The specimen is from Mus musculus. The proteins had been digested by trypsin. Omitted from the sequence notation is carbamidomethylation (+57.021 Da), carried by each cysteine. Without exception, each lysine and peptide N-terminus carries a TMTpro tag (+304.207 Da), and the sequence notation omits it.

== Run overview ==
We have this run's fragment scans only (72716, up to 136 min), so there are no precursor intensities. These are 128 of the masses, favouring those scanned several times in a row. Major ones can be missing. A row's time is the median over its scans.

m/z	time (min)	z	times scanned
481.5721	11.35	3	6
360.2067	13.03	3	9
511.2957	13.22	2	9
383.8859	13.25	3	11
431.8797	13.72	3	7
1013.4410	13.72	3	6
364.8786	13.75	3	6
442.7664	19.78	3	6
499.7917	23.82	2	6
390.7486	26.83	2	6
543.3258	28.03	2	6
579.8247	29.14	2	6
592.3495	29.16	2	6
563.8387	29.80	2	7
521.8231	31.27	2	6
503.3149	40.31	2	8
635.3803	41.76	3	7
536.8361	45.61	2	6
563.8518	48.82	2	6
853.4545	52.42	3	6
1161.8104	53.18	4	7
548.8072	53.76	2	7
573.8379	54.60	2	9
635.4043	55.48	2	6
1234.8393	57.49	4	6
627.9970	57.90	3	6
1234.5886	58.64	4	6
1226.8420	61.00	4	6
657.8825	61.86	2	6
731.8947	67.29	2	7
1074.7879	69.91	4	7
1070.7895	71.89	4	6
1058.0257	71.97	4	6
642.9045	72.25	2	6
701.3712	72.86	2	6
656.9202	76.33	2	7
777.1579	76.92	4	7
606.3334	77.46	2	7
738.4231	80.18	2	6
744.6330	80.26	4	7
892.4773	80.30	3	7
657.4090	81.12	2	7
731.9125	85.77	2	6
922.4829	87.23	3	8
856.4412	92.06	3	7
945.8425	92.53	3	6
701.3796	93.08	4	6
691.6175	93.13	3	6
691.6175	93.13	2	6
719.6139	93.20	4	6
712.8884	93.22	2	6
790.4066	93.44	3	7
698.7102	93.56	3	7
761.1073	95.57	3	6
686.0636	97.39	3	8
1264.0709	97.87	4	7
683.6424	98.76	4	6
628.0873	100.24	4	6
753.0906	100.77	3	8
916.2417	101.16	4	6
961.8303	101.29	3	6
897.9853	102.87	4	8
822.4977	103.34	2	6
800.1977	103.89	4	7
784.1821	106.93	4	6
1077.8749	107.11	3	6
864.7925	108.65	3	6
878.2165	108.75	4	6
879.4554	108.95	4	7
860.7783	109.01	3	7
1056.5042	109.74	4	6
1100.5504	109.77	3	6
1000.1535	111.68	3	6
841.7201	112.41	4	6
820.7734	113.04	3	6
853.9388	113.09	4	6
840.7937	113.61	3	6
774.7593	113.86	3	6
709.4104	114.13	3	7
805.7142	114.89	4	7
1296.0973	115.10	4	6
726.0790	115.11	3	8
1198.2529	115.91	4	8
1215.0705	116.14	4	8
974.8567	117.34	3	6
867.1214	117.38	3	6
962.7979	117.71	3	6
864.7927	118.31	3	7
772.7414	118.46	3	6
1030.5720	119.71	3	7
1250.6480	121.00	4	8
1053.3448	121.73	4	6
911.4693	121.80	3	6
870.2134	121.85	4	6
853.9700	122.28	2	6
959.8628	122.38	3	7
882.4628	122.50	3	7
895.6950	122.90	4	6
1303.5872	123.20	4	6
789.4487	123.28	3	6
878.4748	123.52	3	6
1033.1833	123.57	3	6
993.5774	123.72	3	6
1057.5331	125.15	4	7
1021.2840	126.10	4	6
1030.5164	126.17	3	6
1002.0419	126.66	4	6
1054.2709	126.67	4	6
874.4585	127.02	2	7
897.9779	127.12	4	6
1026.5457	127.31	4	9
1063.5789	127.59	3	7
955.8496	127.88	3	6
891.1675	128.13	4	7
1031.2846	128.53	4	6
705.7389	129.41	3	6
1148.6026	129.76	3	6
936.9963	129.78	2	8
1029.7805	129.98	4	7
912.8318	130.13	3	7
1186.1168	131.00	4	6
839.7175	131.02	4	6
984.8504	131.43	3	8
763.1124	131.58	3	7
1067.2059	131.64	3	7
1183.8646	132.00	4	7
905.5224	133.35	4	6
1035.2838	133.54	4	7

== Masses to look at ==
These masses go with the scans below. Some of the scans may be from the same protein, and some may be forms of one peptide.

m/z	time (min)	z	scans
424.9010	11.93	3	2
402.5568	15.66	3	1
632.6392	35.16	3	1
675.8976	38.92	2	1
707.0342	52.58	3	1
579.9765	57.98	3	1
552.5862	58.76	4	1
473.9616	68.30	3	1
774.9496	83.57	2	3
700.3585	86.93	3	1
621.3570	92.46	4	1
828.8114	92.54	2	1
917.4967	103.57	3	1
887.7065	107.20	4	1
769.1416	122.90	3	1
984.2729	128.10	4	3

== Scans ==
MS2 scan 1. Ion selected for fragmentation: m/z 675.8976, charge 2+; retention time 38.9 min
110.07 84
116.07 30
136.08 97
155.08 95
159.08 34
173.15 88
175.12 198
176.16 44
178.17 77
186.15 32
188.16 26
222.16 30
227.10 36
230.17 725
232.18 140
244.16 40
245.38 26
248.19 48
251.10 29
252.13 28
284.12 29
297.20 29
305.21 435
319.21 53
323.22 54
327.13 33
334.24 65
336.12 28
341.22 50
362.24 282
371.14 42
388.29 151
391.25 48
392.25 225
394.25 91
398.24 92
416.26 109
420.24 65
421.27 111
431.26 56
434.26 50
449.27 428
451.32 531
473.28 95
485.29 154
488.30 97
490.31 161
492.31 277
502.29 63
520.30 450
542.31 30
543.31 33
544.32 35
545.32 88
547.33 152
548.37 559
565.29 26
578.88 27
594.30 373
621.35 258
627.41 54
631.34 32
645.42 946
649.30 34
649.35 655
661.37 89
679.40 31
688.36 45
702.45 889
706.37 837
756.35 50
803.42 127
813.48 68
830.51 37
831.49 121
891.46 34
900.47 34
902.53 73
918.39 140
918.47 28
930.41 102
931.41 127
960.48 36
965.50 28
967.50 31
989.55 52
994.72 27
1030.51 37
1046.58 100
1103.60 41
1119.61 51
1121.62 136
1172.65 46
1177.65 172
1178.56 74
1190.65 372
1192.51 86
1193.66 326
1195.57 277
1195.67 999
Annotated peaks:
451.32: y1
548.37: y2
645.42: y3
702.45: y4
831.49: y5
902.53: y6
989.55: y7
362.24: b1
449.27: b2
520.30: b3
649.35: b4
706.37: b5
803.42: b6
900.47: b7
627.41: y3-H2O
813.48: y5-H2O
431.26: b2-H2O
502.29: b3-H2O
631.34: b4-H2O
688.36: b5-H2O
334.24: a1
421.27: a2
492.31: a3
621.35: a4
155.08: int GP
159.08: int SA
252.13: int GPP
284.12: int EGP
305.21: cleaved tag
Best candidate: GSAEGPPK (firm)

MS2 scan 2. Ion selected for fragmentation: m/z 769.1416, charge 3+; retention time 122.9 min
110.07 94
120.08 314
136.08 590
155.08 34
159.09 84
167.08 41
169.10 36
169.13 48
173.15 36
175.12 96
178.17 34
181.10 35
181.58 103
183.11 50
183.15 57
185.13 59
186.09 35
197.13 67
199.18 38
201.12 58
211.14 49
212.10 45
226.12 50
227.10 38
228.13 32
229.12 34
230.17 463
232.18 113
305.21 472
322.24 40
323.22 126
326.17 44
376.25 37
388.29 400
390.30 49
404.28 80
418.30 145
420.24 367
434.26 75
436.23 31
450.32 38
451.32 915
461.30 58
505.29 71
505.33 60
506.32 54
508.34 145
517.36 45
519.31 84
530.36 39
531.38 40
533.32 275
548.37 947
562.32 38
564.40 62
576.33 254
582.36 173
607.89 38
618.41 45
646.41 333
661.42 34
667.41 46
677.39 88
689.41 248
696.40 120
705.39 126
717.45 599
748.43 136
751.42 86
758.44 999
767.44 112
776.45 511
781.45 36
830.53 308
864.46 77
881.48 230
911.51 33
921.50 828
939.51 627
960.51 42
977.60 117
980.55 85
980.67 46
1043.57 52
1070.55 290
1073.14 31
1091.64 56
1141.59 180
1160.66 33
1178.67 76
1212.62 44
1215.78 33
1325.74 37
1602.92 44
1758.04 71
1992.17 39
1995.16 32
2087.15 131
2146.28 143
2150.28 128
Annotated peaks:
451.32: y1
548.37: y2
980.67: y3
607.89: y5^2
420.24: b1
533.32: b2
646.41: b3
717.45: b4
830.53: b5
977.60: b6
1091.64: b7
1178.67: b8
1325.74: b9
1758.04: b10
530.36: y2-H2O
1160.66: b8-H2O
505.33: a2
618.41: a3
667.41: int SFK
781.45: int NSFK
120.08: immonium F
305.21: cleaved tag
Best candidate: DLLALFNSFKPK (firm)
Probably mixed in: EAALSYMAALVNANMK (3+), giving b2 505.29, b3 576.33, y2 582.36, b4 689.41, y3 696.40, y4 767.44, b5 776.45, y5 881.48, b6 939.51, y6 980.55, b7 1070.55, b8 1141.59, b9 1212.62

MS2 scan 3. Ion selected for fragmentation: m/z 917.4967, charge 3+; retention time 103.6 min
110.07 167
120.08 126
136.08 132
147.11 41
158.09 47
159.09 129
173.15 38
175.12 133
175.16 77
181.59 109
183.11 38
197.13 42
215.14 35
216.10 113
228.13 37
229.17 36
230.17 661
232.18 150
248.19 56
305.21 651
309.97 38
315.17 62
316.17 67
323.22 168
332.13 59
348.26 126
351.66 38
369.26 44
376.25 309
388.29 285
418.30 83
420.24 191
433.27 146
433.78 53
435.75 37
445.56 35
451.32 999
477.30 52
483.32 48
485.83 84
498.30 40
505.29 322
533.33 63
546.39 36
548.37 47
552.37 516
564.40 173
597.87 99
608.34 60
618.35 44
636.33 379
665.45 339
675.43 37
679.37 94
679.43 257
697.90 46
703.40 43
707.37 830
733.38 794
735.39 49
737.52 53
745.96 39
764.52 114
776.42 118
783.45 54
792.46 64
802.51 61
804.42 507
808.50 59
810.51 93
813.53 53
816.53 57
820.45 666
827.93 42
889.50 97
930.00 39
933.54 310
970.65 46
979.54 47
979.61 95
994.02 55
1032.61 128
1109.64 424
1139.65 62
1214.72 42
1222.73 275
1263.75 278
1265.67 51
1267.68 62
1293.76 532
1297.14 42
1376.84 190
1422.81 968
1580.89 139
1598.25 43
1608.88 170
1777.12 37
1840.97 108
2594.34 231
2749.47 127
Annotated peaks:
451.32: y1
970.65: y3
485.83: y3^2
1214.72: y5
376.25: b1
505.29: b2
636.33: b3
707.37: b4
820.45: b5
933.54: b6
1032.61: b7
348.26: a1
477.30: a2
608.34: a3
679.37: a4
792.46: a5
316.17: int MAL
332.13: int EMA
305.21: cleaved tag
Best candidate: AEMALLVMDEEEDSKK (firm)

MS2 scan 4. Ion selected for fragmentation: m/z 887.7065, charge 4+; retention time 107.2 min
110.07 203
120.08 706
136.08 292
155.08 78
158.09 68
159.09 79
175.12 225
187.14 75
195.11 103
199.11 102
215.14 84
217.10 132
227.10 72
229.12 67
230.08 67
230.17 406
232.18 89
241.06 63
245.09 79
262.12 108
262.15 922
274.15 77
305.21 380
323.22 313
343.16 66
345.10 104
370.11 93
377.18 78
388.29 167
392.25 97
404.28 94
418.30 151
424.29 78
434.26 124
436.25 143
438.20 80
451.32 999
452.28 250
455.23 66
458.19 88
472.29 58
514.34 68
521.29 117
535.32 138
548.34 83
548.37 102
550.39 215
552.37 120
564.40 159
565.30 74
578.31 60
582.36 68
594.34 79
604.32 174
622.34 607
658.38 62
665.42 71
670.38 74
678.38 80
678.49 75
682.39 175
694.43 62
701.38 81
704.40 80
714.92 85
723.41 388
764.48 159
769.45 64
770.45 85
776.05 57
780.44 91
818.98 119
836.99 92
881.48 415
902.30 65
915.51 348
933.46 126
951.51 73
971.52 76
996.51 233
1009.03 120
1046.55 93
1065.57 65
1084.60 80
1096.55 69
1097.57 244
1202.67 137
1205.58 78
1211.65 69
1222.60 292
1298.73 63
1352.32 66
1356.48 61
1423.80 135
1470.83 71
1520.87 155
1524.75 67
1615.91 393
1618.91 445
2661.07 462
Annotated peaks:
175.12: y1
262.15: y2
472.29: y4
723.41: y7
881.48: y9
996.51: y10
1222.60: y12
392.25: b1
521.29: b2
622.34: b3
915.51: b6
158.09: y1-NH3
1205.58: y12-NH3
604.32: b3-H2O
701.38: b4-H2O
594.34: a3
455.23: int PPPY
120.08: immonium F
136.08: immonium Y
305.21: cleaved tag
Best candidate: SETPPVPPPPPYLANYPGFPEN[Deamidated]GTPGPPISR (good)

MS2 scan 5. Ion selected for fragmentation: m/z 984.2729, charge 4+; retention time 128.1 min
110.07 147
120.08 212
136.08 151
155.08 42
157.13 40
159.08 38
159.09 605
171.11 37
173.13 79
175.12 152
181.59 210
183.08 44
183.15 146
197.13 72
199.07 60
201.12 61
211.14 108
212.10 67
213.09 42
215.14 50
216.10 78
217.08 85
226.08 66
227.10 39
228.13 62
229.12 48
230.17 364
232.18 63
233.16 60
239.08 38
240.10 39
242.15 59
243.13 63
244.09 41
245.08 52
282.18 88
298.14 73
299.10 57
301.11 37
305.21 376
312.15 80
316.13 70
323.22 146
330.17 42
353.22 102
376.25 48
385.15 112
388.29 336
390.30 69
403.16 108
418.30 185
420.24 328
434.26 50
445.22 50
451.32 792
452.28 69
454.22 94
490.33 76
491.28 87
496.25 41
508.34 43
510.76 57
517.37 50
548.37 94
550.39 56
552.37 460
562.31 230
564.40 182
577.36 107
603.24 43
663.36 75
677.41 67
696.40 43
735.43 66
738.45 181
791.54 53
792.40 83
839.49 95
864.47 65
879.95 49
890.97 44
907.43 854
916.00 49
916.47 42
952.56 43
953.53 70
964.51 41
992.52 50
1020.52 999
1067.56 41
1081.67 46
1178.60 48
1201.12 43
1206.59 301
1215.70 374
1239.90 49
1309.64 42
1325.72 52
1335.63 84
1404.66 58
Annotated peaks:
451.32: y1
552.37: y2
738.45: y3
839.49: y4
953.53: y5
1325.72: y9
420.24: b1
491.28: b2
562.31: b3
663.36: b4
792.40: b5
907.43: b6
1020.52: b7
1206.59: b8
1335.63: b9
1404.66: b10-H2O
992.52: a7
1178.60: a8
159.08: int SA
171.11: int AV
173.13: int SL-CO
183.15: int PI-CO
199.07: int ES-H2O
201.12: int SL
211.14: int PI
215.14: int LE-CO
216.10: int NT
217.08: int ES
229.12: int DL
242.15: int AAV
243.13: int LE
245.08: int ED
282.18: int PIA
312.15: int ESL-H2O
316.13: int WE
330.17: int ESL
353.22: int PIAA
385.15: int WES-H2O
403.16: int WES
452.28: int PIAAV
490.33: int GK
577.36: int SGK
159.09: immonium W
305.21: cleaved tag
Best candidate: N[Deamidated]AATEDLWESLESASGKPIAAVMNTWTK (firm)

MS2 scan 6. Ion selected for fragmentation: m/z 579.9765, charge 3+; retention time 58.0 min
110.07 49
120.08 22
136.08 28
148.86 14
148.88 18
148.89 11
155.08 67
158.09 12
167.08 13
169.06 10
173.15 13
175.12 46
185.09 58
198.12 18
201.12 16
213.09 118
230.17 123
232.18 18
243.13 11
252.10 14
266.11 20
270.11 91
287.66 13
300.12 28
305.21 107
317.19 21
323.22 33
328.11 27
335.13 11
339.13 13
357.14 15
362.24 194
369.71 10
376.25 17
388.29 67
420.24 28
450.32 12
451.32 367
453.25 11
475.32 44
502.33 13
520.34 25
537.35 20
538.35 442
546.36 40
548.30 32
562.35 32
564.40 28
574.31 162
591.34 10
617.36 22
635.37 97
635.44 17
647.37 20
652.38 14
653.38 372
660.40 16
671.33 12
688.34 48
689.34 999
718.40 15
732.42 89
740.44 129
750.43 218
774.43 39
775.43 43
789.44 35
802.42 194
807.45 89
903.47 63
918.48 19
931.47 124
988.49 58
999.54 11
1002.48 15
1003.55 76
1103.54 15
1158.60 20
Annotated peaks:
451.32: y1
538.35: y2
653.38: y3
750.43: y4
807.45: y5
362.24: b1
574.31: b3
689.34: b4
802.42: b5
931.47: b6
988.49: b7
520.34: y2-H2O
635.37: y3-H2O
732.42: y4-H2O
789.44: y5-H2O
918.48: y6-H2O
671.33: b4-H2O
774.43: a5
903.47: a6
155.08: int GP
185.09: int PD-CO
213.09: int PD
243.13: int LE
270.11: int GPD
300.12: int PDS
328.11: int PDD
357.14: int GPDS
305.21: cleaved tag
Best candidate: GPDDLEGPDSK (firm)

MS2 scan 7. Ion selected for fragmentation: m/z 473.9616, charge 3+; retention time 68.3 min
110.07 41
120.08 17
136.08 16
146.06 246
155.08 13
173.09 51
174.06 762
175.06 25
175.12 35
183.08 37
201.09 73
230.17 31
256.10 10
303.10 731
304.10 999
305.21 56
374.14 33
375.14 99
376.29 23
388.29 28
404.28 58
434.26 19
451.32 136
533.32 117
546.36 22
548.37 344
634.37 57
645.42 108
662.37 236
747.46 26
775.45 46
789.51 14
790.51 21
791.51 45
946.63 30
Annotated peaks:
451.32: y1
548.37: y2
645.42: y3
404.28: b1
533.32: b2
662.37: b3
775.45: b4
376.29: a1
634.37: a3
747.46: a4
305.21: cleaved tag
Best candidate: VEELPPK (firm)

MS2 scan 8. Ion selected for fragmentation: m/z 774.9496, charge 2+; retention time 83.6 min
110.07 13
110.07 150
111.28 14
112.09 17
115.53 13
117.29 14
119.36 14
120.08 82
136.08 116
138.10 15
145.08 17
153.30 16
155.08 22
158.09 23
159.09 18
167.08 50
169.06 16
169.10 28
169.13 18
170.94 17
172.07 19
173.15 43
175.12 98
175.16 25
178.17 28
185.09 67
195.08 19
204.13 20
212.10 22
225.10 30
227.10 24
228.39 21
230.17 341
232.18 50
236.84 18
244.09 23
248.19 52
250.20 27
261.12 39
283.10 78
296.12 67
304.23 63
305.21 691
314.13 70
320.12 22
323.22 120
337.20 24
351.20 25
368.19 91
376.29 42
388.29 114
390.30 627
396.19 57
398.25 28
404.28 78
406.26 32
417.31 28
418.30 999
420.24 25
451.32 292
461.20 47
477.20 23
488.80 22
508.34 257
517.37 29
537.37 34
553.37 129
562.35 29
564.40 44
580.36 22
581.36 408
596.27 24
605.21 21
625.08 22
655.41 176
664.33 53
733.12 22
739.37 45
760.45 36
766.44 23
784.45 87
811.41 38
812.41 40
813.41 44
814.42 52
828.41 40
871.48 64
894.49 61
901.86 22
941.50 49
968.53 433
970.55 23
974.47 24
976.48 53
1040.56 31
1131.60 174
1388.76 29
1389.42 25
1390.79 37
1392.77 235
Annotated peaks:
451.32: y1
508.34: y2
655.41: y3
784.45: y4
871.48: y5
968.53: y6
1131.60: y7
418.30: b1
581.36: b2
894.49: b5
766.44: y4-H2O
390.30: a1
553.37: a2
167.08: int PS-H2O
185.09: int PS
261.12: int YP
296.12: int PSE-H2O
314.13: int PSE
461.20: int PSEF
477.20: int YPSE
120.08: immonium F
136.08: immonium Y
305.21: cleaved tag
Best candidate: IYPSEFGK (firm)

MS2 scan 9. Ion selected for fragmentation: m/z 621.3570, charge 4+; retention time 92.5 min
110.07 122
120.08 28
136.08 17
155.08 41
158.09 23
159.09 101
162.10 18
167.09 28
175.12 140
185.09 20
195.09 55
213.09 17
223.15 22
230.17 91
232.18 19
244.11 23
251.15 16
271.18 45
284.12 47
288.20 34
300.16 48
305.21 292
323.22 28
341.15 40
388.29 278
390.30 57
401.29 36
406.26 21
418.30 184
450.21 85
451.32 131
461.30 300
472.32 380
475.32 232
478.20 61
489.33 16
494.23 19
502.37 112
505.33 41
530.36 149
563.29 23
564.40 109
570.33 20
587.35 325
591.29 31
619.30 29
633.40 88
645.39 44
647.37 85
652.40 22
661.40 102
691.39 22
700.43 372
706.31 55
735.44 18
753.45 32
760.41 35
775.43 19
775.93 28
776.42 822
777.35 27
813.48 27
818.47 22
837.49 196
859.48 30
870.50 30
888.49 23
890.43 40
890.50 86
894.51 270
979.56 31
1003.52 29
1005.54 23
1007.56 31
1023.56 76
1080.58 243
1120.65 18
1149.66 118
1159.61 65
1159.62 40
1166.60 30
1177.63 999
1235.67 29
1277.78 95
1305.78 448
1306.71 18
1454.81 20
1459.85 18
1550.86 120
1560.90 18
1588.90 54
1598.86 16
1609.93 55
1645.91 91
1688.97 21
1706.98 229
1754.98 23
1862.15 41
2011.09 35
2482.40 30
Annotated peaks:
175.12: y1
288.20: y2
401.29: y3
472.32: y4
587.35: y5
700.43: y6
837.49: y7
894.51: y8
1023.56: y9
1080.58: y10
1177.63: y11
1609.93: y12
1706.98: y13
418.30: b1
475.32: b2
661.40: b3
776.42: b4
1305.78: b6
1459.85: b8
1588.90: b9
1645.91: b10
2011.09: b13
158.09: y1-NH3
271.18: y2-NH3
570.33: y5-NH3
1005.54: y9-H2O
1159.62: y11-H2O
1688.97: y13-H2O
390.30: a1
633.40: a3
1277.78: a6
1560.90: a9
2482.40: p
155.08: int PG
167.09: int GH-CO
185.09: int DP-CO
195.09: int GH
213.09: int DP
223.15: int HL-CO
244.11: int GW
251.15: int HL
284.12: int PGE
300.16: int LDA
341.15: int PGEG
478.20: int PGEGH
502.37: int PK-CO
530.36: int PK
591.29: int PGEGHL
645.39: int DPK
813.48: int PKPGE
870.50: int PKPGEG
110.07: immonium H
159.09: immonium W
305.21: cleaved tag
Best candidate: LGWDPKPGEGHLDALLR (firm)

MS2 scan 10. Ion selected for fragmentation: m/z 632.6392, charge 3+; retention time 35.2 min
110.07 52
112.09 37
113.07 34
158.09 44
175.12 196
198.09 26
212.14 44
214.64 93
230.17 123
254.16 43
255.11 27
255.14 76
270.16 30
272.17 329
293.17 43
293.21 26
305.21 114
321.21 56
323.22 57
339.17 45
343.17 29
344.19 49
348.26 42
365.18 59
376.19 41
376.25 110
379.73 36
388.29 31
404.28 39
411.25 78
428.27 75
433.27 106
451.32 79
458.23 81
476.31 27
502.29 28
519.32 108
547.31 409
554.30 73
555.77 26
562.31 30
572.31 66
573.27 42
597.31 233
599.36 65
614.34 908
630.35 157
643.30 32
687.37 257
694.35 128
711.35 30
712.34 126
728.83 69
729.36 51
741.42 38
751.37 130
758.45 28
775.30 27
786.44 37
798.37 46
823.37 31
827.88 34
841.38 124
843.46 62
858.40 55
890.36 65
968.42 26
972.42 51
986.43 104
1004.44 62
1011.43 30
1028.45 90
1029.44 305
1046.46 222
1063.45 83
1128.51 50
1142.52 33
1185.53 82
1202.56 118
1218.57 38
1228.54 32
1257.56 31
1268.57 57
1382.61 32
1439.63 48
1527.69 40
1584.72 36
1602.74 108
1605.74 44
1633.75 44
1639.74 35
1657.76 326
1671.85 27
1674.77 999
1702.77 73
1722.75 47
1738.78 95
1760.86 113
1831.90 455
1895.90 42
Annotated peaks:
175.12: y1
272.17: y2
428.27: y3
214.64: y3^2
614.34: y5
729.36: y6
365.18: y6^2
858.40: y7
1046.46: y9
573.27: y10^2
1202.56: y11
376.25: b1
433.27: b2
547.31: b3
694.35: b4
751.37: b5
158.09: y1-NH3
254.16: y2-H2O
255.14: y2-NH3
411.25: y3-NH3
270.16: y4-H2O^2
597.31: y5-NH3
711.35: y6-H2O
712.34: y6-NH3
841.38: y7-NH3
972.42: y8-NH3
1028.45: y9-H2O
1029.44: y9-NH3
1128.51: y10-NH3
1185.53: y11-NH3
630.35: b4-CH4SO
687.37: b5-CH4SO
786.44: b6-CH4SO
843.46: b7-CH4SO
1218.57: b10-CH4SO
348.26: a1
519.32: a3
1895.90: p
343.17: int GER
112.09: immonium R-NH3
305.21: cleaved tag
Best candidate: AGNM[Oxidation]GVGMEDGERPR (firm)

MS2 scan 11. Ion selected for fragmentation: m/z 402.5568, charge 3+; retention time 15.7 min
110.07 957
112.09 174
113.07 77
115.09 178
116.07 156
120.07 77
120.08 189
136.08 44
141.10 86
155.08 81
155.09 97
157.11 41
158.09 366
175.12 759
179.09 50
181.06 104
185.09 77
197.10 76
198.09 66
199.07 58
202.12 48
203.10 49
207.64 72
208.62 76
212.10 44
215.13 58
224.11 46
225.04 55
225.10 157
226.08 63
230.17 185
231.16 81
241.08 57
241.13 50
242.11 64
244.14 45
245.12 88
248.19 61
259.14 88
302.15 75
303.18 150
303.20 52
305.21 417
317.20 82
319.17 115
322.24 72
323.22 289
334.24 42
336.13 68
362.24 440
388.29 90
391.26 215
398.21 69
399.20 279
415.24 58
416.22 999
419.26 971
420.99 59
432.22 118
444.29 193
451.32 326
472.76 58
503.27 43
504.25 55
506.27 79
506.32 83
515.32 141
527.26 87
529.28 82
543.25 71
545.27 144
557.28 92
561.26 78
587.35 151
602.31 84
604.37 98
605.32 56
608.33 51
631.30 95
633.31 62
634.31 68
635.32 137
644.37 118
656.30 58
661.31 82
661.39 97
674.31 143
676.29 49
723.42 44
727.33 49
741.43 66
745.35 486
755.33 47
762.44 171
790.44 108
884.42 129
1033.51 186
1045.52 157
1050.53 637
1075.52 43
Annotated peaks:
175.12: y1
319.17: y3
416.22: y4
208.62: y4^2
545.27: y5
674.31: y6
745.35: y7
231.16: b1^2
661.39: b3
790.44: b4
472.76: b6^2
157.11: y1-H2O
158.09: y1-NH3
244.14: y2-H2O
245.12: y2-NH3
302.15: y3-NH3
398.21: y4-H2O
399.20: y4-NH3
527.26: y5-H2O
656.30: y6-H2O
727.33: y7-H2O
515.32: b2-NH3
644.37: b3-NH3
762.44: a4
242.11: int PGS
112.09: immonium R-NH3
305.21: cleaved tag
Best candidate: RAEEPGSR (firm)

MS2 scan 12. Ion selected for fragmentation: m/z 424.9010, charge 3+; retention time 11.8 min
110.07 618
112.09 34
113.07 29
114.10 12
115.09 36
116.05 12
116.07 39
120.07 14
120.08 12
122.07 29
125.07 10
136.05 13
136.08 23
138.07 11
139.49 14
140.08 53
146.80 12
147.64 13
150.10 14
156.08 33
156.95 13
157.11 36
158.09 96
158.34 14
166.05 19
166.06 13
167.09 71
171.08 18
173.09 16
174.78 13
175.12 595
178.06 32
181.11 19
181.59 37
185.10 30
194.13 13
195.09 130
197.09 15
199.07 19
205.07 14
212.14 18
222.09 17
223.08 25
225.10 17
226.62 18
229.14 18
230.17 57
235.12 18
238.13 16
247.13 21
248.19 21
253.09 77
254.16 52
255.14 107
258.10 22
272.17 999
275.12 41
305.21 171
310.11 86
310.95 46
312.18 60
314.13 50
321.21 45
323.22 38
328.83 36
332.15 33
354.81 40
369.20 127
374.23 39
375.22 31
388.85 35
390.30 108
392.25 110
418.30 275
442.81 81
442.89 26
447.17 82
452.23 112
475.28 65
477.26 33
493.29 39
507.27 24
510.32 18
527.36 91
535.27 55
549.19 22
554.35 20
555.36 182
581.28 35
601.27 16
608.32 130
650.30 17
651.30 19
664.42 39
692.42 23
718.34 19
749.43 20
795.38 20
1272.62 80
Annotated peaks:
175.12: y1
272.17: y2
581.28: y5
718.34: y6
418.30: b1
555.36: b2
692.42: b3
749.43: b4
375.22: b4^2
157.11: y1-H2O
158.09: y1-NH3
254.16: y2-H2O
255.14: y2-NH3
390.30: a1
527.36: a2
664.42: a3
167.09: int HG-CO
195.09: int HG
225.10: int HD-CO
247.13: int HH-CO
253.09: int HD
275.12: int HH
310.11: int GHD
332.15: int HHG
447.17: int HGHD
110.07: immonium H
112.09: immonium R-NH3
305.21: cleaved tag
Best candidate: LHHGHDPR (firm)

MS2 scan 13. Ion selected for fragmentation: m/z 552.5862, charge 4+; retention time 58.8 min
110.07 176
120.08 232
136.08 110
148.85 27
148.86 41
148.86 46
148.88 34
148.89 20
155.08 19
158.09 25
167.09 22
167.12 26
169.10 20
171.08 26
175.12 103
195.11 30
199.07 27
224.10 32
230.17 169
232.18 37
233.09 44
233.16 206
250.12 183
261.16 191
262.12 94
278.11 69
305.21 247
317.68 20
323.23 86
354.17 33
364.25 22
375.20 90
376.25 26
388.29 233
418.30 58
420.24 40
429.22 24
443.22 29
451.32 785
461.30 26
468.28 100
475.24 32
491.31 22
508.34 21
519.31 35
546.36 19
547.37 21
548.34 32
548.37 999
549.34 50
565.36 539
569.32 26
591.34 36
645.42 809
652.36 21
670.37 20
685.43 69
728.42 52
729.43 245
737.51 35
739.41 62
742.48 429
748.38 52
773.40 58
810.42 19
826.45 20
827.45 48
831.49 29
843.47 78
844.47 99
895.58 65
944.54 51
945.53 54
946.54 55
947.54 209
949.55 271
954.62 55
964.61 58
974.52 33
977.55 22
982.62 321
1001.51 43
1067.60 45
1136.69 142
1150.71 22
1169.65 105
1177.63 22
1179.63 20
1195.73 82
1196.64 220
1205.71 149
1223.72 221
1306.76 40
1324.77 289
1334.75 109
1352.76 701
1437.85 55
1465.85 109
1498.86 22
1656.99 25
Annotated peaks:
451.32: y1
548.37: y2
645.42: y3
742.48: y4
737.51: b1
895.58: b3
982.62: b4
1136.69: b6
1223.72: b7
1352.76: b8
1465.85: b9
964.61: b4-H2O
1205.71: b7-H2O
1334.75: b8-H2O
954.62: a4
1195.73: a7
1324.77: a8
1437.85: a9
155.08: int PG
167.12: int PP-CO
195.11: int PP
305.21: cleaved tag
Best candidate: KGTSPGSELPPPK (firm)

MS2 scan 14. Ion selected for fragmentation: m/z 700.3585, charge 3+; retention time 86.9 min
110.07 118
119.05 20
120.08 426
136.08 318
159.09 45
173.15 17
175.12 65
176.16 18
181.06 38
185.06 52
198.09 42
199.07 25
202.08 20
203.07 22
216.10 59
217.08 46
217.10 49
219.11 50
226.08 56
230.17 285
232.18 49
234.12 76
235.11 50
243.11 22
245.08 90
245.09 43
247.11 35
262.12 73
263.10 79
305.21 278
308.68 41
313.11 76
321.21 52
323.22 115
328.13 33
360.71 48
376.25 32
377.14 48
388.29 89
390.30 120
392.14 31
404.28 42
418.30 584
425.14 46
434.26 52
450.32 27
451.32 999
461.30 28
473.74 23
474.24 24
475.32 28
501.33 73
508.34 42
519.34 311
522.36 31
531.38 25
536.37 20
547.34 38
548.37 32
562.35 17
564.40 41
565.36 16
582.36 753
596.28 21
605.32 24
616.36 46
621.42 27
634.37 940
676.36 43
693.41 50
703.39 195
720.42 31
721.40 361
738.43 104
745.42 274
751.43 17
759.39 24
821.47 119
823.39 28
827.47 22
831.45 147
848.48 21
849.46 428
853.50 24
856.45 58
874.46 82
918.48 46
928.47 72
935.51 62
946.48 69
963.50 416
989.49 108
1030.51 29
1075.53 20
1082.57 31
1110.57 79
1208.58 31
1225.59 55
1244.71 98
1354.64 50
Annotated peaks:
451.32: y1
582.36: y2
745.42: y3
874.46: y4
989.49: y5
418.30: b1
519.34: b2
634.37: b3
721.40: b4
849.46: b5
963.50: b6
1110.57: b7
1225.59: b8
1354.64: b9
856.45: y4-H2O
501.33: b2-H2O
616.36: b3-H2O
703.39: b4-H2O
831.45: b5-H2O
946.48: b6-NH3
1208.58: b8-NH3
390.30: a1
693.41: a4
821.47: a5
935.51: a6
1082.57: a7
185.06: int DS-H2O
198.09: int SQ-H2O
199.07: int TD-H2O
203.07: int DS
216.10: int SQ
217.08: int TD
234.12: int NF-CO
235.11: int FD-CO
243.11: int QN
245.08: int DE
262.12: int NF
263.10: int FD
377.14: int NFD
392.14: int FDE
120.08: immonium F
136.08: immonium Y
305.21: cleaved tag
Best candidate: LTDSQNFDEYMK (firm)

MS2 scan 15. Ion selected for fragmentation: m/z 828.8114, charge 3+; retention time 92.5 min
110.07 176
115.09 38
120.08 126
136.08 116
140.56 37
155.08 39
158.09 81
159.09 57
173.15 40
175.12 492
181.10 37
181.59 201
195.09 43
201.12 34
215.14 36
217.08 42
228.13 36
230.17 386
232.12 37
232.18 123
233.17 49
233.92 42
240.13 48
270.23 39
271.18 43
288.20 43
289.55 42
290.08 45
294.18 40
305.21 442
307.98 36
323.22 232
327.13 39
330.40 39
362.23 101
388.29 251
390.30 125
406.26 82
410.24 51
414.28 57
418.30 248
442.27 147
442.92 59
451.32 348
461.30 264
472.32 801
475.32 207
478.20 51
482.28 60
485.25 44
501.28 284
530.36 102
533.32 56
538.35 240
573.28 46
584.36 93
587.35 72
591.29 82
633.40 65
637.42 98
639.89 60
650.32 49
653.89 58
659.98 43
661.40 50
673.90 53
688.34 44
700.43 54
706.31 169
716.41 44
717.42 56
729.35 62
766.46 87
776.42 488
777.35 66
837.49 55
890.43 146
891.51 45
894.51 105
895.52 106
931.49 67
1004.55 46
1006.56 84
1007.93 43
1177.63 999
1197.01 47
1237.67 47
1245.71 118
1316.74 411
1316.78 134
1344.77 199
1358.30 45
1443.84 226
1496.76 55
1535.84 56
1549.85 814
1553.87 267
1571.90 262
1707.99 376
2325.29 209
Annotated peaks:
175.12: y1
288.20: y2
472.32: y4
587.35: y5
294.18: y5^2
700.43: y6
837.49: y7
894.51: y8
1177.63: y11
1004.55: y15^2
418.30: b1
475.32: b2
661.40: b3
776.42: b4
158.09: y1-NH3
271.18: y2-NH3
390.30: a1
633.40: a3
478.20: int PGEGH
591.29: int PGEGHL
110.07: immonium H
159.09: immonium W
305.21: cleaved tag
895.52: y8 iso1
Best candidate: LGWDPKPGEGHLDALLR isolated at M+2 (firm)

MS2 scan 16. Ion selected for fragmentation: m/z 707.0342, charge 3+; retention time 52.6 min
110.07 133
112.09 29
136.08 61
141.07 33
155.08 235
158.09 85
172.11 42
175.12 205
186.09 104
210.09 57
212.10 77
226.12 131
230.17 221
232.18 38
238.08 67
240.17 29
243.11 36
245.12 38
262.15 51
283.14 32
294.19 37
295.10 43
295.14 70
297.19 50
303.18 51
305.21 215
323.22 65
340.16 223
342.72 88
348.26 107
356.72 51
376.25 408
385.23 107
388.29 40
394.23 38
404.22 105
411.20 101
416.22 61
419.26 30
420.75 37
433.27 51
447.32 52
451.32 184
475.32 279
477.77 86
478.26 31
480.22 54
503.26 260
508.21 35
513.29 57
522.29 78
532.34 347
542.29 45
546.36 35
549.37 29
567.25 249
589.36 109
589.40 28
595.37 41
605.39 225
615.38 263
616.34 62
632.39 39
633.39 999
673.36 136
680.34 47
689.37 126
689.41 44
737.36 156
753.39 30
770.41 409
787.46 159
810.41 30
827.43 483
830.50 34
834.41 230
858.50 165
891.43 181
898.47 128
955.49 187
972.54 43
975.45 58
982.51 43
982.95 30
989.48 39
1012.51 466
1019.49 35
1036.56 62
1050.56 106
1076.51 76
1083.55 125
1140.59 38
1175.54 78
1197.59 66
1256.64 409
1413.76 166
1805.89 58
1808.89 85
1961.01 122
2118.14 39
Annotated peaks:
175.12: y1
262.15: y2
480.22: y4
567.25: y5
680.34: y6
737.36: y7
834.41: y8
891.43: y9
1019.49: y11
1076.51: y12
376.25: b1
475.32: b2
532.34: b3
633.39: b4
787.46: b6
858.50: b7
972.54: b8
158.09: y1-NH3
245.12: y2-NH3
416.22: y4-CH4SO
503.26: y5-CH4SO
616.34: y6-CH4SO
673.36: y7-CH4SO
770.41: y8-CH4SO
827.43: y9-CH4SO
898.47: y10-CH4SO
955.49: y11-CH4SO
1012.51: y12-CH4SO
1083.55: y13-CH4SO
1197.59: y14-CH4SO
615.38: b4-H2O
1140.59: b11-NH3
348.26: a1
447.32: a2
605.39: a4
830.50: a7
186.09: int AGG
212.10: int GPG
226.12: int PGA
243.11: int GAN
283.14: int GAGP
340.16: int PGAN
411.20: int PGANA
112.09: immonium R-NH3
305.21: cleaved tag
Best candidate: AVGTPGANAGGAGPGISAM[Oxidation]SR (firm)

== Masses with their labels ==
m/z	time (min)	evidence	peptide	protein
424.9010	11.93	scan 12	LHHGHDPR	Prrc2a
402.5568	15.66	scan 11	RAEEPGSR	Prrc2a
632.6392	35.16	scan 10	AGNM[Oxidation]GVGMEDGERPR	Prrc2a
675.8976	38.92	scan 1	GSAEGPPK	Prrc2a
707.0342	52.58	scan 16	AVGTPGANAGGAGPGISAM[Oxidation]SR	Prrc2a
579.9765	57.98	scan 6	GPDDLEGPDSK	Prrc2a
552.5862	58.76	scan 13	KGTSPGSELPPPK	Prrc2a
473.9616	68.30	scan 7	VEELPPK	Prrc2a (or a close relative)
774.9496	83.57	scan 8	IYPSEFGK	Esf1
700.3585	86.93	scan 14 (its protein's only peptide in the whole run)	LTDSQNFDEYMK	Fabp7 (rests on one peptide)
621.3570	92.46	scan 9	LGWDPKPGEGHLDALLR	Npepps
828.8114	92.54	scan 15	LGWDPKPGEGHLDALLR isolated at M+2	Npepps
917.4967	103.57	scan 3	AEMALLVMDEEEDSKK	Esf1
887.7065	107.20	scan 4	SETPPVPPPPPYLANYPGFPEN[Deamidated]GTPGPPISR	Prrc2a
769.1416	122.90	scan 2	DLLALFNSFKPK	Esf1
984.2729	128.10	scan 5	N[Deamidated]AATEDLWESLESASGKPIAAVMNTWTK	Npepps

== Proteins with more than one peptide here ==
- Scans 1, 4, 6, 7, 10, 11, 12, 13 and 16: 9 peptides of Protein PRRC2A (Prrc2a, Q7TSC1). These scans cover residues 214-232, 375-387, 823-853, 960-966, 1222-1236, 1346-1366, 1674-1681 and 2140-2147 of its 2158 residues. 1 of the peptides could also come from a close relative.
- Scans 2, 3 and 8: 3 peptides of ESF1 homolog (Esf1, Q3V1V3). These scans cover residues 358-369, 378-385 and 700-715 of its 845 residues.
- Scans 5, 9 and 15: 2 peptides of Puromycin-sensitive aminopeptidase (Npepps, Q11011). These scans cover residues 473-500 and 691-707 of its 920 residues.